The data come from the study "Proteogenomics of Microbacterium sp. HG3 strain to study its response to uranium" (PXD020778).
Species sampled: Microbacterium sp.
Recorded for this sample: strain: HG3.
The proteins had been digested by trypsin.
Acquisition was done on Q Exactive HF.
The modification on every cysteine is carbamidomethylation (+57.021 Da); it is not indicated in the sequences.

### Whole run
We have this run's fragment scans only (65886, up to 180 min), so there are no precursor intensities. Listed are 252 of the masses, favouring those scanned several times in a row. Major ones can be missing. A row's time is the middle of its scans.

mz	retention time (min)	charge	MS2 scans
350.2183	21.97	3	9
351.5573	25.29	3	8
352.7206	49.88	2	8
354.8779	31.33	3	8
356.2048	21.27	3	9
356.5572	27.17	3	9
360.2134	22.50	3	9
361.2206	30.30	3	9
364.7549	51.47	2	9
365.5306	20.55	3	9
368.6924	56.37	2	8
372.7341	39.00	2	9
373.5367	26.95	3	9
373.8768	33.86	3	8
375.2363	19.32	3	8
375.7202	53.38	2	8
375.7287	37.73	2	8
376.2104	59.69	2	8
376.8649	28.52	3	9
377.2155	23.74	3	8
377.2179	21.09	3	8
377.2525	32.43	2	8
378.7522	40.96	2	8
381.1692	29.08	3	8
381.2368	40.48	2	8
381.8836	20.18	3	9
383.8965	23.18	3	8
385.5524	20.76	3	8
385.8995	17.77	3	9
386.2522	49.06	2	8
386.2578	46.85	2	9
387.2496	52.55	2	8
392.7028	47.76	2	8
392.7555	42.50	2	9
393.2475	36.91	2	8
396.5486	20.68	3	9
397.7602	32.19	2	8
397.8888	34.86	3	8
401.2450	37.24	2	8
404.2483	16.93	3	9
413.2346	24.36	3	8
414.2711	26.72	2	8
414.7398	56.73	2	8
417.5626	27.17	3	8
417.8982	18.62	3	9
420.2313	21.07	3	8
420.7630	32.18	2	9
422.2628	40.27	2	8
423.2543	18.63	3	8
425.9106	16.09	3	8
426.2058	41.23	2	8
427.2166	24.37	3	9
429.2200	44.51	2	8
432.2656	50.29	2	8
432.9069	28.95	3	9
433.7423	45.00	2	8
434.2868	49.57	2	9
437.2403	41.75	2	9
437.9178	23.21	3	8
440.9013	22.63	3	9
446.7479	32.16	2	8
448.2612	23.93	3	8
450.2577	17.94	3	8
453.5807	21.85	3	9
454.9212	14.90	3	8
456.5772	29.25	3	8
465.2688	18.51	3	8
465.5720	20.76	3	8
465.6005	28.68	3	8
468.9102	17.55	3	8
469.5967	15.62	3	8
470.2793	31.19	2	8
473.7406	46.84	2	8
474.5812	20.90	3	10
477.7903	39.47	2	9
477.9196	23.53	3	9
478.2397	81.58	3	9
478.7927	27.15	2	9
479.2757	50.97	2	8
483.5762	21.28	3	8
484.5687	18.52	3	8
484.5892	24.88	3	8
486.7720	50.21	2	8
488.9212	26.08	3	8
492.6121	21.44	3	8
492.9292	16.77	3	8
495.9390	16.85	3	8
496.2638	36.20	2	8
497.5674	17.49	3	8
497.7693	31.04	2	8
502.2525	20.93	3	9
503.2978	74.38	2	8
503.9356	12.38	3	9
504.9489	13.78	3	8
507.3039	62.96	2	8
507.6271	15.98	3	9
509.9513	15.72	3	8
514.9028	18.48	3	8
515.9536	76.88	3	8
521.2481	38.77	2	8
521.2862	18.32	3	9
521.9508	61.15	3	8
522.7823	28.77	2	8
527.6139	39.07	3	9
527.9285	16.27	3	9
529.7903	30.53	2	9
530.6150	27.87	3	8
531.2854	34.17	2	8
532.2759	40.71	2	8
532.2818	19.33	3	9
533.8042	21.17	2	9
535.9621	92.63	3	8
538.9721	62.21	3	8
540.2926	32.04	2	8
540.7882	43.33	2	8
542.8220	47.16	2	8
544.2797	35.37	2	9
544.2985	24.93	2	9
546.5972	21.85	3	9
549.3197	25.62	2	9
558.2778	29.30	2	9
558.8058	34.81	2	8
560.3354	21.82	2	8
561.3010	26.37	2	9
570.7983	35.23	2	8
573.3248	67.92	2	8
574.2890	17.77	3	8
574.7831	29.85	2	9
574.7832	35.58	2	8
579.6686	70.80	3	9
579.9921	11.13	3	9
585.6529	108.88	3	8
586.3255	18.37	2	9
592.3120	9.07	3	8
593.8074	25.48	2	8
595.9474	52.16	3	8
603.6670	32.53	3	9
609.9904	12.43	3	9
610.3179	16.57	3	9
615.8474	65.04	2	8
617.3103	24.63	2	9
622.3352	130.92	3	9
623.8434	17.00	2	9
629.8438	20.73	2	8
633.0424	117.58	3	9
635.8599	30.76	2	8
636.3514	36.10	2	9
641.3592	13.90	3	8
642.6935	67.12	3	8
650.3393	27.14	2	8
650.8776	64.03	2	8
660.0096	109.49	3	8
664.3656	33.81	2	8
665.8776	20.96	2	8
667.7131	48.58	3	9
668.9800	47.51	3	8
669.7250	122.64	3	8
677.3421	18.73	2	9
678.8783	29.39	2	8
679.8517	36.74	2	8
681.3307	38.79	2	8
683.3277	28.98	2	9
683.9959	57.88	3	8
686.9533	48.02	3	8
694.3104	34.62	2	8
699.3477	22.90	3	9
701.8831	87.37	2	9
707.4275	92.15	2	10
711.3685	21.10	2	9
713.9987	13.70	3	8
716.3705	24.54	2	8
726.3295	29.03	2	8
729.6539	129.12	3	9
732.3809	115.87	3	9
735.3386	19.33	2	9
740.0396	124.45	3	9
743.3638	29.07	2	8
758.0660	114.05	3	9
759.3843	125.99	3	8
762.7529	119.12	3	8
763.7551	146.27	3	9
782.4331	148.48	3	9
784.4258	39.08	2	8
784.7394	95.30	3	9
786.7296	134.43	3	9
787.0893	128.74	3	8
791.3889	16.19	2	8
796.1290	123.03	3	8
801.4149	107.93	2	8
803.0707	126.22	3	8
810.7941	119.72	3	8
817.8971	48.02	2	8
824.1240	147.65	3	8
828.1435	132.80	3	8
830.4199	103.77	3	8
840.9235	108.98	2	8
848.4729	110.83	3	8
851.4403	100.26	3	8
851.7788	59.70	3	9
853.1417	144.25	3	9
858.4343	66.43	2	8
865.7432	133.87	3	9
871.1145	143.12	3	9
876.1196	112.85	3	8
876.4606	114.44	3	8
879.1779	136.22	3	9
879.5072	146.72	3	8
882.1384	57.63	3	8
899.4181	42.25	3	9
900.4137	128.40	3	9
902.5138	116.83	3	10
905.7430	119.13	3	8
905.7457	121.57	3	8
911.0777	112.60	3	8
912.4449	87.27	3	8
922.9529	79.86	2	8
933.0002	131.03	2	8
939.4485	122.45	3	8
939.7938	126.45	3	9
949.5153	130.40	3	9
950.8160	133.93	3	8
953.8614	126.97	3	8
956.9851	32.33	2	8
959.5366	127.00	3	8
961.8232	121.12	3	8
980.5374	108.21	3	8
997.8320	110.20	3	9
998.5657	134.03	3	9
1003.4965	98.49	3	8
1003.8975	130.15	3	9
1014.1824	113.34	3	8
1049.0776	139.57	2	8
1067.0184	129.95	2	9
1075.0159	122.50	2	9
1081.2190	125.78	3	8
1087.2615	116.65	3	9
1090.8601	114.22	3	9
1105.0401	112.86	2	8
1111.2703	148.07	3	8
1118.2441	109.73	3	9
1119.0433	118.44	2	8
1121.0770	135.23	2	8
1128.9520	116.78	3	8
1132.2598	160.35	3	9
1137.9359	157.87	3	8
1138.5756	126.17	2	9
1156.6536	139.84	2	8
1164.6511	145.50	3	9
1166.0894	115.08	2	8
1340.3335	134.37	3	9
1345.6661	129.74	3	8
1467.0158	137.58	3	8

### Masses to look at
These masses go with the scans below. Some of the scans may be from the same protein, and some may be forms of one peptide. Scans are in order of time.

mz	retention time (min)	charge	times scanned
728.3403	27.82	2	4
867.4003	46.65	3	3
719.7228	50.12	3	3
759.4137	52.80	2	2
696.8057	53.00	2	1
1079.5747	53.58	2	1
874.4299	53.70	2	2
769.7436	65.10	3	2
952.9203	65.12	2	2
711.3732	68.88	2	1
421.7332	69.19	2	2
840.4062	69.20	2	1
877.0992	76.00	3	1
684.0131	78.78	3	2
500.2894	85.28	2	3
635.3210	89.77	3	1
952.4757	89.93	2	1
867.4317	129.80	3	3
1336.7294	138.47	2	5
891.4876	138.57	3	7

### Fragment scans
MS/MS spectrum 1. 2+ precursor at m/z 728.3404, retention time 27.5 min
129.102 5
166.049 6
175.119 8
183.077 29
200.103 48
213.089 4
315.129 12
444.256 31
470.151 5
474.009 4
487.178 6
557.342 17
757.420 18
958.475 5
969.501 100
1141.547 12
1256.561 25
Fragment matches: {"y1 +R": 175.12, "y4 +PTA": 444.26, "y5 +L": 557.34, "y7 +AE": 757.42, "y9 +PD": 969.50, "y11 +GD": 1141.55, "b2 +AQ": 200.10, "b3 +D": 315.13, "b5 +GD": 487.18, "b2-NH3": 183.08, "b5-NH3": 470.15, "int DP": 213.09}
Leading candidate: AQDGDPDAELPTAR [very strong, 99%]

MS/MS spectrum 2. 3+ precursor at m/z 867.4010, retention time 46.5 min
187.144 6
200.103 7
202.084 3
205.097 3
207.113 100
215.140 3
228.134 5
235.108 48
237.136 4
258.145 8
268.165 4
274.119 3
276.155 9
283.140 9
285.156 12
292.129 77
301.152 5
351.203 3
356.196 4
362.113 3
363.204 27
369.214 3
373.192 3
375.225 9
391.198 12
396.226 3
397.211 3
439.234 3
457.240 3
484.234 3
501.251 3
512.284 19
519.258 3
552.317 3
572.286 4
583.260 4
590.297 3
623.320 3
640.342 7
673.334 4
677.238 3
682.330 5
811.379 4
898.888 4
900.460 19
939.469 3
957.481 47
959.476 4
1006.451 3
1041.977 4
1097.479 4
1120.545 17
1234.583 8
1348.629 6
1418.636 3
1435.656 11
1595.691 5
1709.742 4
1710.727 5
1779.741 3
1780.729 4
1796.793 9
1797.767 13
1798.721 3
Fragment matches: {"y2 +EK": 276.16, "y3 +V": 375.23, "y4 +H": 512.28, "y5 +Q": 640.34, "y7 +PY": 900.46, "y8 +G": 957.48, "y9 +Y": 1120.55, "y10 +N": 1234.58, "y11 +N": 1348.63, "y12 +S": 1435.66, "y13 +C": 1595.69, "y14 +N": 1709.74, "y15++ +S": 898.89, "b2 +SF": 235.11, "b3 +G": 292.13, "b4 +V": 391.20, "b5 +Q": 519.26, "b6 +A": 590.30, "y2-H2O": 258.15, "y5-NH3": 623.32, "y8-H2O": 939.47, "y12-NH3": 1418.64, "b3-H2O": 274.12, "b4-H2O": 373.19, "b5-H2O": 501.25, "b6-H2O": 572.29, "b7-H2O": 673.33, "a2": 207.11, "a4": 363.20, "int TI-CO": 187.14, "int QA": 200.10, "int SN": 202.08, "int FG": 205.10, "int TI": 215.14, "int VQ": 228.13, "int HV": 237.14, "int QAT-H2O": 283.14, "int GVQ": 285.16, "int QAT": 301.15, "int GVQA": 356.20, "int SNC": 362.11}
Leading candidate: SFGVQATISNCSNNYGPYQHVEK [very strong, 99%]

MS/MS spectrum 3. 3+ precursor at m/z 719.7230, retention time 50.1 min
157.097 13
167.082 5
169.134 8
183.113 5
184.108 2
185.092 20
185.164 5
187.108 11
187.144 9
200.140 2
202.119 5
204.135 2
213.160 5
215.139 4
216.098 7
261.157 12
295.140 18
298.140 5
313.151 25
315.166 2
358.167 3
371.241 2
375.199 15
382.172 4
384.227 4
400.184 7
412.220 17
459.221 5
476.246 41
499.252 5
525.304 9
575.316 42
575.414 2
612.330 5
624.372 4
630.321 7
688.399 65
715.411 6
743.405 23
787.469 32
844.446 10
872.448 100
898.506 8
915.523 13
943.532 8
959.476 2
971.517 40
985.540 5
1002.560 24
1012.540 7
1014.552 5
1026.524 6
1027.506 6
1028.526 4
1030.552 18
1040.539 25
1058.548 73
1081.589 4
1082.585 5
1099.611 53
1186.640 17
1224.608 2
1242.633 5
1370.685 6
Fragment matches: {"y2 +GK": 204.14, "y3 +G": 261.16, "y4 +N": 375.20, "y5 +T": 476.25, "y6 +V": 575.32, "y7 +I": 688.40, "y8 +V": 787.47, "y9 +Q": 915.52, "y10 +S": 1002.56, "y11 +P": 1099.61, "y12 +S": 1186.64, "b2 +TL": 215.14, "b3 +R": 371.24, "b6 +DSG": 630.32, "b7 +L": 743.41, "b8 +E": 872.45, "b9 +V": 971.52, "b10 +S": 1058.55, "b12 +PS": 1242.63, "b13 +Q": 1370.69, "y2-NH3": 187.11, "y5-NH3": 459.22, "y9-NH3": 898.51, "y10-NH3": 985.54, "y11-NH3": 1082.59, "b10-H2O": 1040.54, "a2": 187.14, "a7": 715.41, "a10": 1030.55, "int SP-CO": 157.10, "int SP-H2O": 167.08, "int SP": 185.09, "int VI-CO": 185.16, "int VI": 213.16, "int SQ": 216.10, "int PSQ-H2O": 295.14, "int PSQ": 313.15, "int SQV": 315.17, "int SPSQ": 400.18, "int PSQV": 412.22, "int PSQVI": 525.30, "int PSQVIV": 624.37}
Leading candidate: TLRDSGLEVSPSQVIVTNGGK [very strong, 99%]

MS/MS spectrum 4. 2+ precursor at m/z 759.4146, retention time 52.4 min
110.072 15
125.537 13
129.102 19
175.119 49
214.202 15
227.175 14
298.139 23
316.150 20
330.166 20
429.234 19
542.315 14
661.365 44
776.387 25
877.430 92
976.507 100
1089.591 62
Fragment matches: {"y1 +R": 175.12, "y7": 661.37, "y8 +D": 776.39, "y9 +T": 877.43, "y10 +V": 976.51, "y11 +L": 1089.59, "b3 +VSE": 316.15, "b4 +L": 429.23, "b5 +L": 542.32, "b3-H2O": 298.14, "int LL": 227.18, "int SEL": 330.17}
Leading candidate: VSELLVTDGTVTGAR [very strong, 99%]

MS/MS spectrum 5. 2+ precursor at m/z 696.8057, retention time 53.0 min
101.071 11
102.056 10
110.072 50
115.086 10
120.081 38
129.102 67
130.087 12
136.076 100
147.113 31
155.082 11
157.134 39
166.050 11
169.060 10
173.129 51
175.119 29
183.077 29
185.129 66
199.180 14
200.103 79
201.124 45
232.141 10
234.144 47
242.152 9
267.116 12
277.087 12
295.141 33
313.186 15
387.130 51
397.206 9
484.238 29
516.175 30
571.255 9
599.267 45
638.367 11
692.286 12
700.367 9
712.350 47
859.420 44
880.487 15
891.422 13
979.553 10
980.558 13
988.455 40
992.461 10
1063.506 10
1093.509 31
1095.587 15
Fragment matches: {"y1 +K": 147.11, "y2 +S": 234.14, "y3 +Y": 397.21, "y4 +S": 484.24, "y5 +D": 599.27, "y6 +L": 712.35, "y7 +F": 859.42, "y8 +E": 988.46, "y1-H2O": 129.10, "y1-NH3": 130.09, "b2-H2O": 169.06, "b4-H2O": 387.13, "b5-H2O": 516.18, "a1": 102.06, "int M(ox)E": 277.09, "imm. F": 120.08, "imm. Y": 136.08}
Leading candidate: EGAM(ox)EFLDSYSK [very strong, 99%]

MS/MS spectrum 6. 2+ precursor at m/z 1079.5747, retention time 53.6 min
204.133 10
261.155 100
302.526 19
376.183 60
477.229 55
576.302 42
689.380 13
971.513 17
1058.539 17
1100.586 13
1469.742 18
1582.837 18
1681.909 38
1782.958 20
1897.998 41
Compared with scan 3, this peptide measures about 0.99 Da heavier. Shared peaks include scan 3's b9, b10, y2 and y3. Moved by the same mass: that scan's y4 to 376.18, y5 to 477.23, y6 to 576.30, y7 to 689.38, y11 to 1100.59.
Fragment matches: {"y2 +GK": 204.13, "y3 +G": 261.16, "y4 +N(deam)": 376.18, "y5 +T": 477.23, "y6 +V": 576.30, "y7 +I": 689.38, "y11": 1100.59, "b9": 971.51, "b10 +S": 1058.54, "b14": 1469.74, "b15 +I": 1582.84, "b16 +V": 1681.91, "b17 +T": 1782.96, "b18 +N(deam)": 1898.00}
Leading candidate: TLRDSGLEVSPSQVIVTN(deam)GGK [strong, 90%]

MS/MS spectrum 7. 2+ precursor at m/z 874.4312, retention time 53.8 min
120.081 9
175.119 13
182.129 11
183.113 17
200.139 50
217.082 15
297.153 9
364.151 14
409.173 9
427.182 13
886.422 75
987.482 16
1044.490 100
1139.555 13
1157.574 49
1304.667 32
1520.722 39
Fragment matches: {"y1 +R": 175.12, "y7": 886.42, "y8 +T": 987.48, "y9 +G": 1044.49, "y10 +L": 1157.57, "y11 +F": 1304.67, "y13 +SE": 1520.72, "y10-H2O": 1139.56, "b3-H2O": 297.15, "b4-NH3": 427.18, "a2": 200.14, "int SE": 217.08, "int SEF": 364.15, "imm. F": 120.08}
Leading candidate: QVSEFLGTPVEEQER [very strong, 99%]

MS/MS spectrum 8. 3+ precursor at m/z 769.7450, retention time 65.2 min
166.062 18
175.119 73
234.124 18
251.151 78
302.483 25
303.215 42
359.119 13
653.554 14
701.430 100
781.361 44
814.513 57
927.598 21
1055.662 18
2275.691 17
Fragment matches: {"y1 +R": 175.12, "y2 +K": 303.22, "y6": 701.43, "y7 +I": 814.51, "y8 +L": 927.60, "y10 +GA": 1055.66, "b2 +LH": 251.15, "b8": 781.36, "int DQD": 359.12}
Leading candidate: LHEAMGAAIDQDGALIGIVEKR [strong, 90%]

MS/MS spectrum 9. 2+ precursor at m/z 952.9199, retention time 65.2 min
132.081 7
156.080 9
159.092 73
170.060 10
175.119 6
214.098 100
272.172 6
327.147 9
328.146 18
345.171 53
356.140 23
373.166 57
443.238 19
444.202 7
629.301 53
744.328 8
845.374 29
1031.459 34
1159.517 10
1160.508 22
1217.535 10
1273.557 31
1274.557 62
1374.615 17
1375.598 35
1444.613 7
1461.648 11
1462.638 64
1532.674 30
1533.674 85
Fragment matches: {"y1 +R": 175.12, "y2 +P": 272.17, "y4 +NG": 443.24, "y6 +GE": 629.30, "y7 +D": 744.33, "y8 +T": 845.37, "y9 +W": 1031.46, "y11 +GA": 1159.52, "y13 +GG": 1273.56, "y14 +T": 1374.62, "y15 +S": 1461.65, "y16 +A": 1532.67, "b2 +WW": 373.17, "b3 +A": 444.20, "a2": 345.17, "imm. W": 159.09}
Leading candidate: WWASTGGGAWTDGENGPR [very strong, 99%]

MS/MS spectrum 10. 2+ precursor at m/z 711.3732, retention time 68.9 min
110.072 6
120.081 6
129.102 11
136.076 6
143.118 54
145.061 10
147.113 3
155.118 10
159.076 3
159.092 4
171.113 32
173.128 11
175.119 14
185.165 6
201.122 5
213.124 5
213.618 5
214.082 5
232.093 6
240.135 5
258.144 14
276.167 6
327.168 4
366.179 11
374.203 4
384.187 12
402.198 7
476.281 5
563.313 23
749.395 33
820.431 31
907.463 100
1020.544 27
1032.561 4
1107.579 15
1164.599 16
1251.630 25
Fragment matches: {"y1 +R": 175.12, "y2 +T": 276.17, "y4 +SI": 476.28, "y5 +S": 563.31, "y6 +W": 749.40, "y7 +A": 820.43, "y8 +S": 907.46, "y9 +I": 1020.54, "y10 +S": 1107.58, "y11 +G": 1164.60, "y12 +S": 1251.63, "b2 +GL": 171.11, "b3 +S": 258.14, "b5 +GS": 402.20, "b3-H2O": 240.14, "b5-H2O": 384.19, "a2": 143.12, "a5": 374.20, "int SG": 145.06, "int SA": 159.08, "int LS-CO": 173.13, "int LS": 201.12, "int SGS-H2O": 214.08, "int SGS": 232.09, "imm. W": 159.09}
Leading candidate: GLSGSISAWSSITR [very strong, 99%]

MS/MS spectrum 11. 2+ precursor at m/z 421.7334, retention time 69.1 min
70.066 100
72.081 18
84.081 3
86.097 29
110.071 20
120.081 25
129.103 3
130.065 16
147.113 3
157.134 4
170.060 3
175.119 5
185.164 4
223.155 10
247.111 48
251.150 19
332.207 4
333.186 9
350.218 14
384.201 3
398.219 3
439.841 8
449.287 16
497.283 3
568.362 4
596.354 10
Fragment matches: {"y1 +R": 175.12, "y4 +PPQ": 497.28, "y5 +V": 596.35, "b2 +M(ox)V": 247.11, "imm. P": 70.07, "imm. V": 72.08}
Leading candidate: M(ox)VVPPQR [strong, 90%]

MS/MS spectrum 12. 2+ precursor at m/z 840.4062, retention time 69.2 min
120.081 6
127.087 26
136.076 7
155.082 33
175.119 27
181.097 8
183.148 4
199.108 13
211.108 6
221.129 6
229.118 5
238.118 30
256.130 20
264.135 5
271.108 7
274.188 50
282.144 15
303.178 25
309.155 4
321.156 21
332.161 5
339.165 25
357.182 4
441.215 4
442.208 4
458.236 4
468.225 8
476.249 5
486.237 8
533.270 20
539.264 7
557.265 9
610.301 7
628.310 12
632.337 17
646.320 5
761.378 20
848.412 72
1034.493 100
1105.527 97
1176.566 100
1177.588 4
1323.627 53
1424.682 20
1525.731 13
Fragment matches: {"y1 +R": 175.12, "y2 +Q": 303.18, "y4 +TE": 533.27, "y5 +V": 632.34, "y6 +E": 761.38, "y7 +S": 848.41, "y8 +W": 1034.49, "y9 +A": 1105.53, "y10 +A": 1176.57, "y11 +F": 1323.63, "y12 +T": 1424.68, "y13 +T": 1525.73, "b2 +GP": 155.08, "b3 +T": 256.13, "b7": 646.32, "b3-H2O": 238.12, "b4-H2O": 339.17, "b5-H2O": 486.24, "b7-H2O": 628.31, "a2": 127.09, "int PT-H2O": 181.10, "int PT": 199.11, "int EV-H2O": 211.11, "int EV": 229.12, "imm. F": 120.08}
Leading candidate: GPTTFAAWSEVTEQR [very strong, 99%]

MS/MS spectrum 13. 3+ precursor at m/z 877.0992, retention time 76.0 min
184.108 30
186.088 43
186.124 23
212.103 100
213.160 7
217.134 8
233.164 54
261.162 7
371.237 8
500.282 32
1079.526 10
Fragment matches: {"y3 +PVR": 371.24, "y3++": 186.12, "y4 +E": 500.28, "y18++": 1079.53, "b2 +FL": 261.16, "a2": 233.16, "int PN-CO": 184.11, "int GQ": 186.09, "int PN": 212.10}
Leading candidate: FLPNPFWNEELRGQTGQDEPVR [weak, 60%]

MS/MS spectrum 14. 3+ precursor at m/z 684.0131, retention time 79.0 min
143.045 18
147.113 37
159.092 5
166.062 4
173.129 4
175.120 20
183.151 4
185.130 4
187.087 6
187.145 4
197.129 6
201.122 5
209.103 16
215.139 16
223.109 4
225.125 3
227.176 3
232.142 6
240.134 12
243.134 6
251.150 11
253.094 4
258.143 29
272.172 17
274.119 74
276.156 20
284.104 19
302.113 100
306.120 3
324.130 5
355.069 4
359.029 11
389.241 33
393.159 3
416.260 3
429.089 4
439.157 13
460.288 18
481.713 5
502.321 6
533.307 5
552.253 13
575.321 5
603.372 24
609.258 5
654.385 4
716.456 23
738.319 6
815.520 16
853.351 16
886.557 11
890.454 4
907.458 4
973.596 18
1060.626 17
Fragment matches: {"y1 +K": 147.11, "y2 +E": 276.16, "y3 +L": 389.24, "y4 +I": 502.32, "y5 +T": 603.37, "y6 +L": 716.46, "y7 +V": 815.52, "y8 +A": 886.56, "y9 +S": 973.60, "y10 +S": 1060.63, "b2 +DW": 302.11, "b4 +IH": 552.25, "b6 +AD": 738.32, "b7 +D": 853.35, "y2-H2O": 258.14, "b2-H2O": 284.10, "b11-H2O++": 609.26, "a2": 274.12, "int LT-CO": 187.15, "int LT-H2O": 197.13, "int HA": 209.10, "int LT": 215.14, "int LE-H2O": 225.13, "int IL": 227.18, "int LE": 243.13, "int IH": 251.15, "int DH": 253.09, "int HAD": 324.13, "int HADD": 439.16, "imm. W": 159.09}
Leading candidate: DWIHADDHSSAVLTILEK [very strong, 99%]

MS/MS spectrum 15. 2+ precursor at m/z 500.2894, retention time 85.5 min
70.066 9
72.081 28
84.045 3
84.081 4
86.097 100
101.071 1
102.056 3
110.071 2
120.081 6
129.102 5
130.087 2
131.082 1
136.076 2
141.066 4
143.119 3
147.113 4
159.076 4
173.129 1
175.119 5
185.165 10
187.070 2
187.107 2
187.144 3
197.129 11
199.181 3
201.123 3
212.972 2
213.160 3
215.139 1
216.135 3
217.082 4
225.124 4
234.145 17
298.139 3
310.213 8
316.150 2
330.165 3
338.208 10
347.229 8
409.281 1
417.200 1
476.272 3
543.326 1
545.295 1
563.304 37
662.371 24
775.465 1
Fragment matches: {"y1 +K": 147.11, "y2 +S": 234.15, "y3 +L": 347.23, "y4 +E": 476.27, "y5 +S": 563.30, "y6 +V": 662.37, "y7 +I": 775.47, "b2 +(pyro)-QL": 225.12, "b3 +I": 338.21, "y1-H2O": 129.10, "y1-NH3": 130.09, "y2-H2O": 216.14, "y5-H2O": 545.30, "a1": 84.05, "a2": 197.13, "a3": 310.21, "int LS-CO": 173.13, "int IV-CO": 185.17, "int VS": 187.11, "int LS": 201.12, "int IV": 213.16, "int SE": 217.08, "int VSE-H2O": 298.14, "int VSE": 316.15, "int SEL": 330.17, "int SELS": 417.20, "imm. V": 72.08, "imm. K-NH3": 84.08, "imm. L/I": 86.10, "imm. Q": 101.07, "imm. E": 102.06}
Leading candidate: (pyro)-QLIVSELSK [very strong, 99%]

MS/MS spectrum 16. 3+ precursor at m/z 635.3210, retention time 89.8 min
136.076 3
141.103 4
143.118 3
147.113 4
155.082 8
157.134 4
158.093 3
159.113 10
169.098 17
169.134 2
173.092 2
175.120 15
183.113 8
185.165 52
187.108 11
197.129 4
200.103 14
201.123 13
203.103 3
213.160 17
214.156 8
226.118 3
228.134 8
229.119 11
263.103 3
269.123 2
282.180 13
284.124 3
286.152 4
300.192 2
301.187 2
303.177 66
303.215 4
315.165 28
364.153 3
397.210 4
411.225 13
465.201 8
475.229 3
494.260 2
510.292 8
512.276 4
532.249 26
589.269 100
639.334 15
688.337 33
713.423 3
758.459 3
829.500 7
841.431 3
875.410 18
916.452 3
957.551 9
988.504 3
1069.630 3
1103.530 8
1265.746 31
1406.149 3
Fragment matches: {"y1 +R": 175.12, "y2 +Q": 303.18, "y4 +GD": 475.23, "y5 +G": 532.25, "y6 +G": 589.27, "y7 +V": 688.34, "y9 +DI": 916.45, "b2 +LD": 229.12, "b4 +PA": 397.21, "b5 +L": 510.29, "b6 +E": 639.33, "b8 +TT": 841.43, "b9 +F": 988.50, "b10 +D": 1103.53, "y1-NH3": 158.09, "y2-NH3": 286.15, "a2": 201.12, "int PA-CO": 141.10, "int PA": 169.10, "int TT": 203.10, "int FD": 263.10, "int PAL": 282.18, "int DPA": 284.12, "int TFD": 364.15, "int PALE": 411.23, "int TTFD": 465.20, "int PALET": 512.28}
Leading candidate: LDPALETTFDIVGGGDQR [very strong, 99%]
Further peaks fit a co-eluting peptide: VISVQIPVDKIGELIGPK, 3+, precursor 635.72. Ions: y1 147.11, b2 213.16, b3 300.19, y3 301.19, y7 713.42, y10 1069.63, y12 1265.75

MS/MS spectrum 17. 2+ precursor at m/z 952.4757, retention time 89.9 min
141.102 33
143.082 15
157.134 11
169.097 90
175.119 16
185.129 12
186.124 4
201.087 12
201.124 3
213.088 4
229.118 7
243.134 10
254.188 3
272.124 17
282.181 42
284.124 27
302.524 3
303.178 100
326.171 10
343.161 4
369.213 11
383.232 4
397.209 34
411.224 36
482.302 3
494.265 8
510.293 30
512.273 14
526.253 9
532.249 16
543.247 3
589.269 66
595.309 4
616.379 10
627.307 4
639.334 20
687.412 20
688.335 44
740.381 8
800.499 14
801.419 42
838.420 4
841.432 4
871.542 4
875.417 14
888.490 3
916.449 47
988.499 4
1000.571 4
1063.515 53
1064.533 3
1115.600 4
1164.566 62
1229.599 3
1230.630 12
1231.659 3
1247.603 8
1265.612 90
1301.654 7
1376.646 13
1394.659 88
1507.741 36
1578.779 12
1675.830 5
The same neutral mass as scan 16, at another charge and at about the same time. Recurring here: that scan's b8, b9, y1, y2, y5, y6, y7 and y9.
Fragment matches: {"y1 +R": 175.12, "y2 +Q": 303.18, "y5 +GGD": 532.25, "y6 +G": 589.27, "y7 +V": 688.34, "y8 +I": 801.42, "y9 +D": 916.45, "y10 +F": 1063.52, "y11 +T": 1164.57, "y12 +T": 1265.61, "y13 +E": 1394.66, "y14 +L": 1507.74, "y15 +A": 1578.78, "y16 +P": 1675.83, "y16++": 838.42, "b2 +LD": 229.12, "b3 +P": 326.17, "b4 +A": 397.21, "b5 +L": 510.29, "b6 +E": 639.33, "b7 +T": 740.38, "b8 +T": 841.43, "b9 +F": 988.50, "y12-H2O": 1247.60, "y13-H2O": 1376.65, "a2": 201.12, "a4": 369.21, "int PA-CO": 141.10, "int AL-CO": 157.13, "int PA": 169.10, "int AL": 185.13, "int DP": 213.09, "int LE": 243.13, "int PAL": 282.18, "int DPA": 284.12, "int PALE": 411.22, "int PALET": 512.27}
Leading candidate: LDPALETTFDIVGGGDQR [very strong, 99%]

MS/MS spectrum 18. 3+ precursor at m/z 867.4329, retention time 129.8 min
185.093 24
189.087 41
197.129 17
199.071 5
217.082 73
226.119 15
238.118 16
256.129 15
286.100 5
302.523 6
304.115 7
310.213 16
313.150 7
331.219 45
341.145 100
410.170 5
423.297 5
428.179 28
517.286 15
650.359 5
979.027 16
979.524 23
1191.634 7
Fragment matches: {"y2 +RR": 331.22, "y4 +AD": 517.29, "y17++": 979.03, "b2 +SE": 217.08, "b3 +S": 304.12, "b2-H2O": 199.07, "a2": 189.09, "int SP": 185.09, "int PV": 197.13, "int PAG": 226.12, "int SPA-H2O": 238.12, "int SPA": 256.13, "int PVL": 310.21, "int SPAG": 313.15, "int PAGD": 341.15, "int PVLI": 423.30, "y17++ 13C": 979.52}
Leading candidate: SESPAGDPVLILDDVFAELDADRR [strong, 90%]

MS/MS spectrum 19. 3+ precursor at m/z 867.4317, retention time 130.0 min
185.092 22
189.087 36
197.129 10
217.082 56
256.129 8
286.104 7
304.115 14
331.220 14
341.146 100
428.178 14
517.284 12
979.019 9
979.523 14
Same precursor as scan 18 and at about the same time. Recurring here: that scan's b2, b3, y2, y4 and y17++.
Fragment matches: {"y2 +RR": 331.22, "y4 +AD": 517.28, "y17++": 979.02, "b2 +SE": 217.08, "b3 +S": 304.12, "b3-H2O": 286.10, "a2": 189.09, "int SP": 185.09, "int PV": 197.13, "int SPA": 256.13, "int PAGD": 341.15, "y17++ 13C": 979.52}
Leading candidate: SESPAGDPVLILDDVFAELDADRR [weak, 60%]

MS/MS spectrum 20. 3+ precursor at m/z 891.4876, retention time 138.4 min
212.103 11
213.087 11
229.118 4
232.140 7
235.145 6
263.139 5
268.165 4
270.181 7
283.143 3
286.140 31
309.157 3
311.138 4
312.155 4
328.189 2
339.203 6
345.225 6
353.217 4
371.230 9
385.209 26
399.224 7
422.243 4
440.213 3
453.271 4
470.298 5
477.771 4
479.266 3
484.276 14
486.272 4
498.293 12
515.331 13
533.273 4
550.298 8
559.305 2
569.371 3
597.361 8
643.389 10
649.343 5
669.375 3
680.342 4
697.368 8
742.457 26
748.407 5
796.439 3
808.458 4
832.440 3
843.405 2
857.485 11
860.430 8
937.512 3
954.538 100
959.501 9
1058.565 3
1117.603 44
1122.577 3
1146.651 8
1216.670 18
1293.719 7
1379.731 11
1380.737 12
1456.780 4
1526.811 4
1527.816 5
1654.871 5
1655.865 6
Fragment matches: {"y2 +GR": 232.14, "y3 +L": 345.23, "y5 +GL": 515.33, "y6 +Q": 643.39, "y7 +V": 742.46, "y8 +D": 857.49, "y9 +P": 954.54, "y9++": 477.77, "y10 +Y": 1117.60, "y10++": 559.31, "y11 +V": 1216.67, "y12 +Y": 1379.73, "y13 +F": 1526.81, "y15 +GA": 1654.87, "y22+++": 796.44, "b2 +ID": 229.12, "b3 +G": 286.14, "b4 +L": 399.22, "b5 +V": 498.29, "b6 +V": 597.36, "b8 +PN": 808.46, "b12": 1146.65, "b13 +F": 1293.72, "b14 +Y": 1456.78, "y9-NH3": 937.51, "y10-H2O++": 550.30, "a4": 371.23, "a5": 470.30, "int PN": 212.10, "int PD": 213.09, "int YV-CO": 235.15, "int YV": 263.14, "int PLG": 268.17, "int GLV": 270.18, "int FY-CO": 283.14, "int PNP": 309.16, "int FY": 311.14, "int PDV": 312.16, "int PLGA": 339.20, "int DGLV": 385.21, "int PNPL": 422.24, "int PDVQ": 440.21, "int PLGAF": 486.27, "y12 13C": 1380.74, "y13 13C": 1527.82, "y15 13C": 1655.87}
Leading candidate: IDGLVVPNPLGAFYVYPDVQGLLGR [very strong, 99%]

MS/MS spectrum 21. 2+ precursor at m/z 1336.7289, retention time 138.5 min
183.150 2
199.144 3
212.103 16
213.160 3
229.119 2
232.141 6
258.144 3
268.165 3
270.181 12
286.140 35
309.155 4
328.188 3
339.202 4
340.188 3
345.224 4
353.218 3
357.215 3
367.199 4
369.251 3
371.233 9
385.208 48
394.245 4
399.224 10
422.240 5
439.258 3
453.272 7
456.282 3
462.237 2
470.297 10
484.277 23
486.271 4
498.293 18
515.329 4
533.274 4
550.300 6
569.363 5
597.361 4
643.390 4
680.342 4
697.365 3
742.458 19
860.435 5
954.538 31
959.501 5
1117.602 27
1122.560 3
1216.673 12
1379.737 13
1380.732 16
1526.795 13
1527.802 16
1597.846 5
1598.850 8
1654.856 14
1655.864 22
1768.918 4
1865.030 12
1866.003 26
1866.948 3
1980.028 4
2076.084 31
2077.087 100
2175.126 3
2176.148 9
Same neutral mass as scan 20, in a different charge state and at about the same time. The peaks in common include that scan's y6, y7, y9, y10, y11, y12, y13 and y15.
Fragment matches: {"y2 +GR": 232.14, "y3 +L": 345.22, "y5 +GL": 515.33, "y6 +Q": 643.39, "y7 +V": 742.46, "y9 +PD": 954.54, "y10 +Y": 1117.60, "y11 +V": 1216.67, "y12 +Y": 1379.74, "y13 +F": 1526.80, "y14 +A": 1597.85, "y15 +G": 1654.86, "y19": 2076.08, "b2 +ID": 229.12, "b3 +G": 286.14, "b4 +L": 399.22, "b5 +V": 498.29, "b6 +V": 597.36, "a3": 258.14, "a5": 470.30, "a6": 569.36, "int PLG": 268.17, "int GLV": 270.18, "int PNP": 309.16, "int PLGA": 339.20, "int GLVV": 369.25, "int DGLV": 385.21, "int PNPL": 422.24, "int PLGAF": 486.27, "int PNPLGA": 550.30, "y12 13C": 1380.73, "y13 13C": 1527.80, "y14 13C": 1598.85, "y15 13C": 1655.86}
Leading candidate: IDGLVVPNPLGAFYVYPDVQGLLGR [very strong, 99%]

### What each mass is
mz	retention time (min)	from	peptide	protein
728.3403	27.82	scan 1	AQDGDPDAELPTAR	-
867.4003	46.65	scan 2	SFGVQATISNCSNNYGPYQHVEK	a variant or close relative of dTDP-glucose 4,6-dehydratase (A0A4Y4B8R4)
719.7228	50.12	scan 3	TLRDSGLEVSPSQVIVTNGGK	Aminotransferase (A0AAJ5SKU3)
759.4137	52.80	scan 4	VSELLVTDGTVTGAR	-
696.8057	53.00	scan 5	EGAM(ox)EFLDSYSK	-
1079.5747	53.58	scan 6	TLRDSGLEVSPSQVIVTN(deam)GGK	Aminotransferase (A0AAJ5SKU3)
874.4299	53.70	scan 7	QVSEFLGTPVEEQER	-
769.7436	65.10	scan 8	LHEAMGAAIDQDGALIGIVEKR	-
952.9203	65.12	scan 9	WWASTGGGAWTDGENGPR	-
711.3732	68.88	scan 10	GLSGSISAWSSITR	-
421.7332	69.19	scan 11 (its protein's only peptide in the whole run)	M(ox)VVPPQR	Putative transcription regulator, AraC family protein (A0A4Y4B6F3) (rests on one peptide)
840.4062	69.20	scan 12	GPTTFAAWSEVTEQR	-
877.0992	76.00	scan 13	FLPNPFWNEELRGQTGQDEPVR (uncertain)	-
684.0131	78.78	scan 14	DWIHADDHSSAVLTILEK	a variant or close relative of dTDP-glucose 4,6-dehydratase (A0A4Y4B8R4)
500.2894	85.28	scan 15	(pyro)-QLIVSELSK	Aminotransferase (A0AAJ5SKU3)
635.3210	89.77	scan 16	LDPALETTFDIVGGGDQR	-
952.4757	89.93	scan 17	LDPALETTFDIVGGGDQR	-
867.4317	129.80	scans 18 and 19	SESPAGDPVLILDDVFAELDADRR	recF
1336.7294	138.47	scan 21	IDGLVVPNPLGAFYVYPDVQGLLGR	Aminotransferase (A0AAJ5SKU3)
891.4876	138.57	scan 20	IDGLVVPNPLGAFYVYPDVQGLLGR	Aminotransferase (A0AAJ5SKU3)

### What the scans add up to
- Scans 2 and 14: 2 peptides of dTDP-glucose 4,6-dehydratase (MLI01_17050, A0A4Y4B8R4, Microbacterium maritypicum) or of its close relatives.
- Scans 3, 6, 15, 20 and 21: 3 peptides of Aminotransferase (PWF71_13545, A0AAJ5SKU3, Microbacterium maritypicum). These scans cover residues 85-105 and 306-339 of its 399 residues.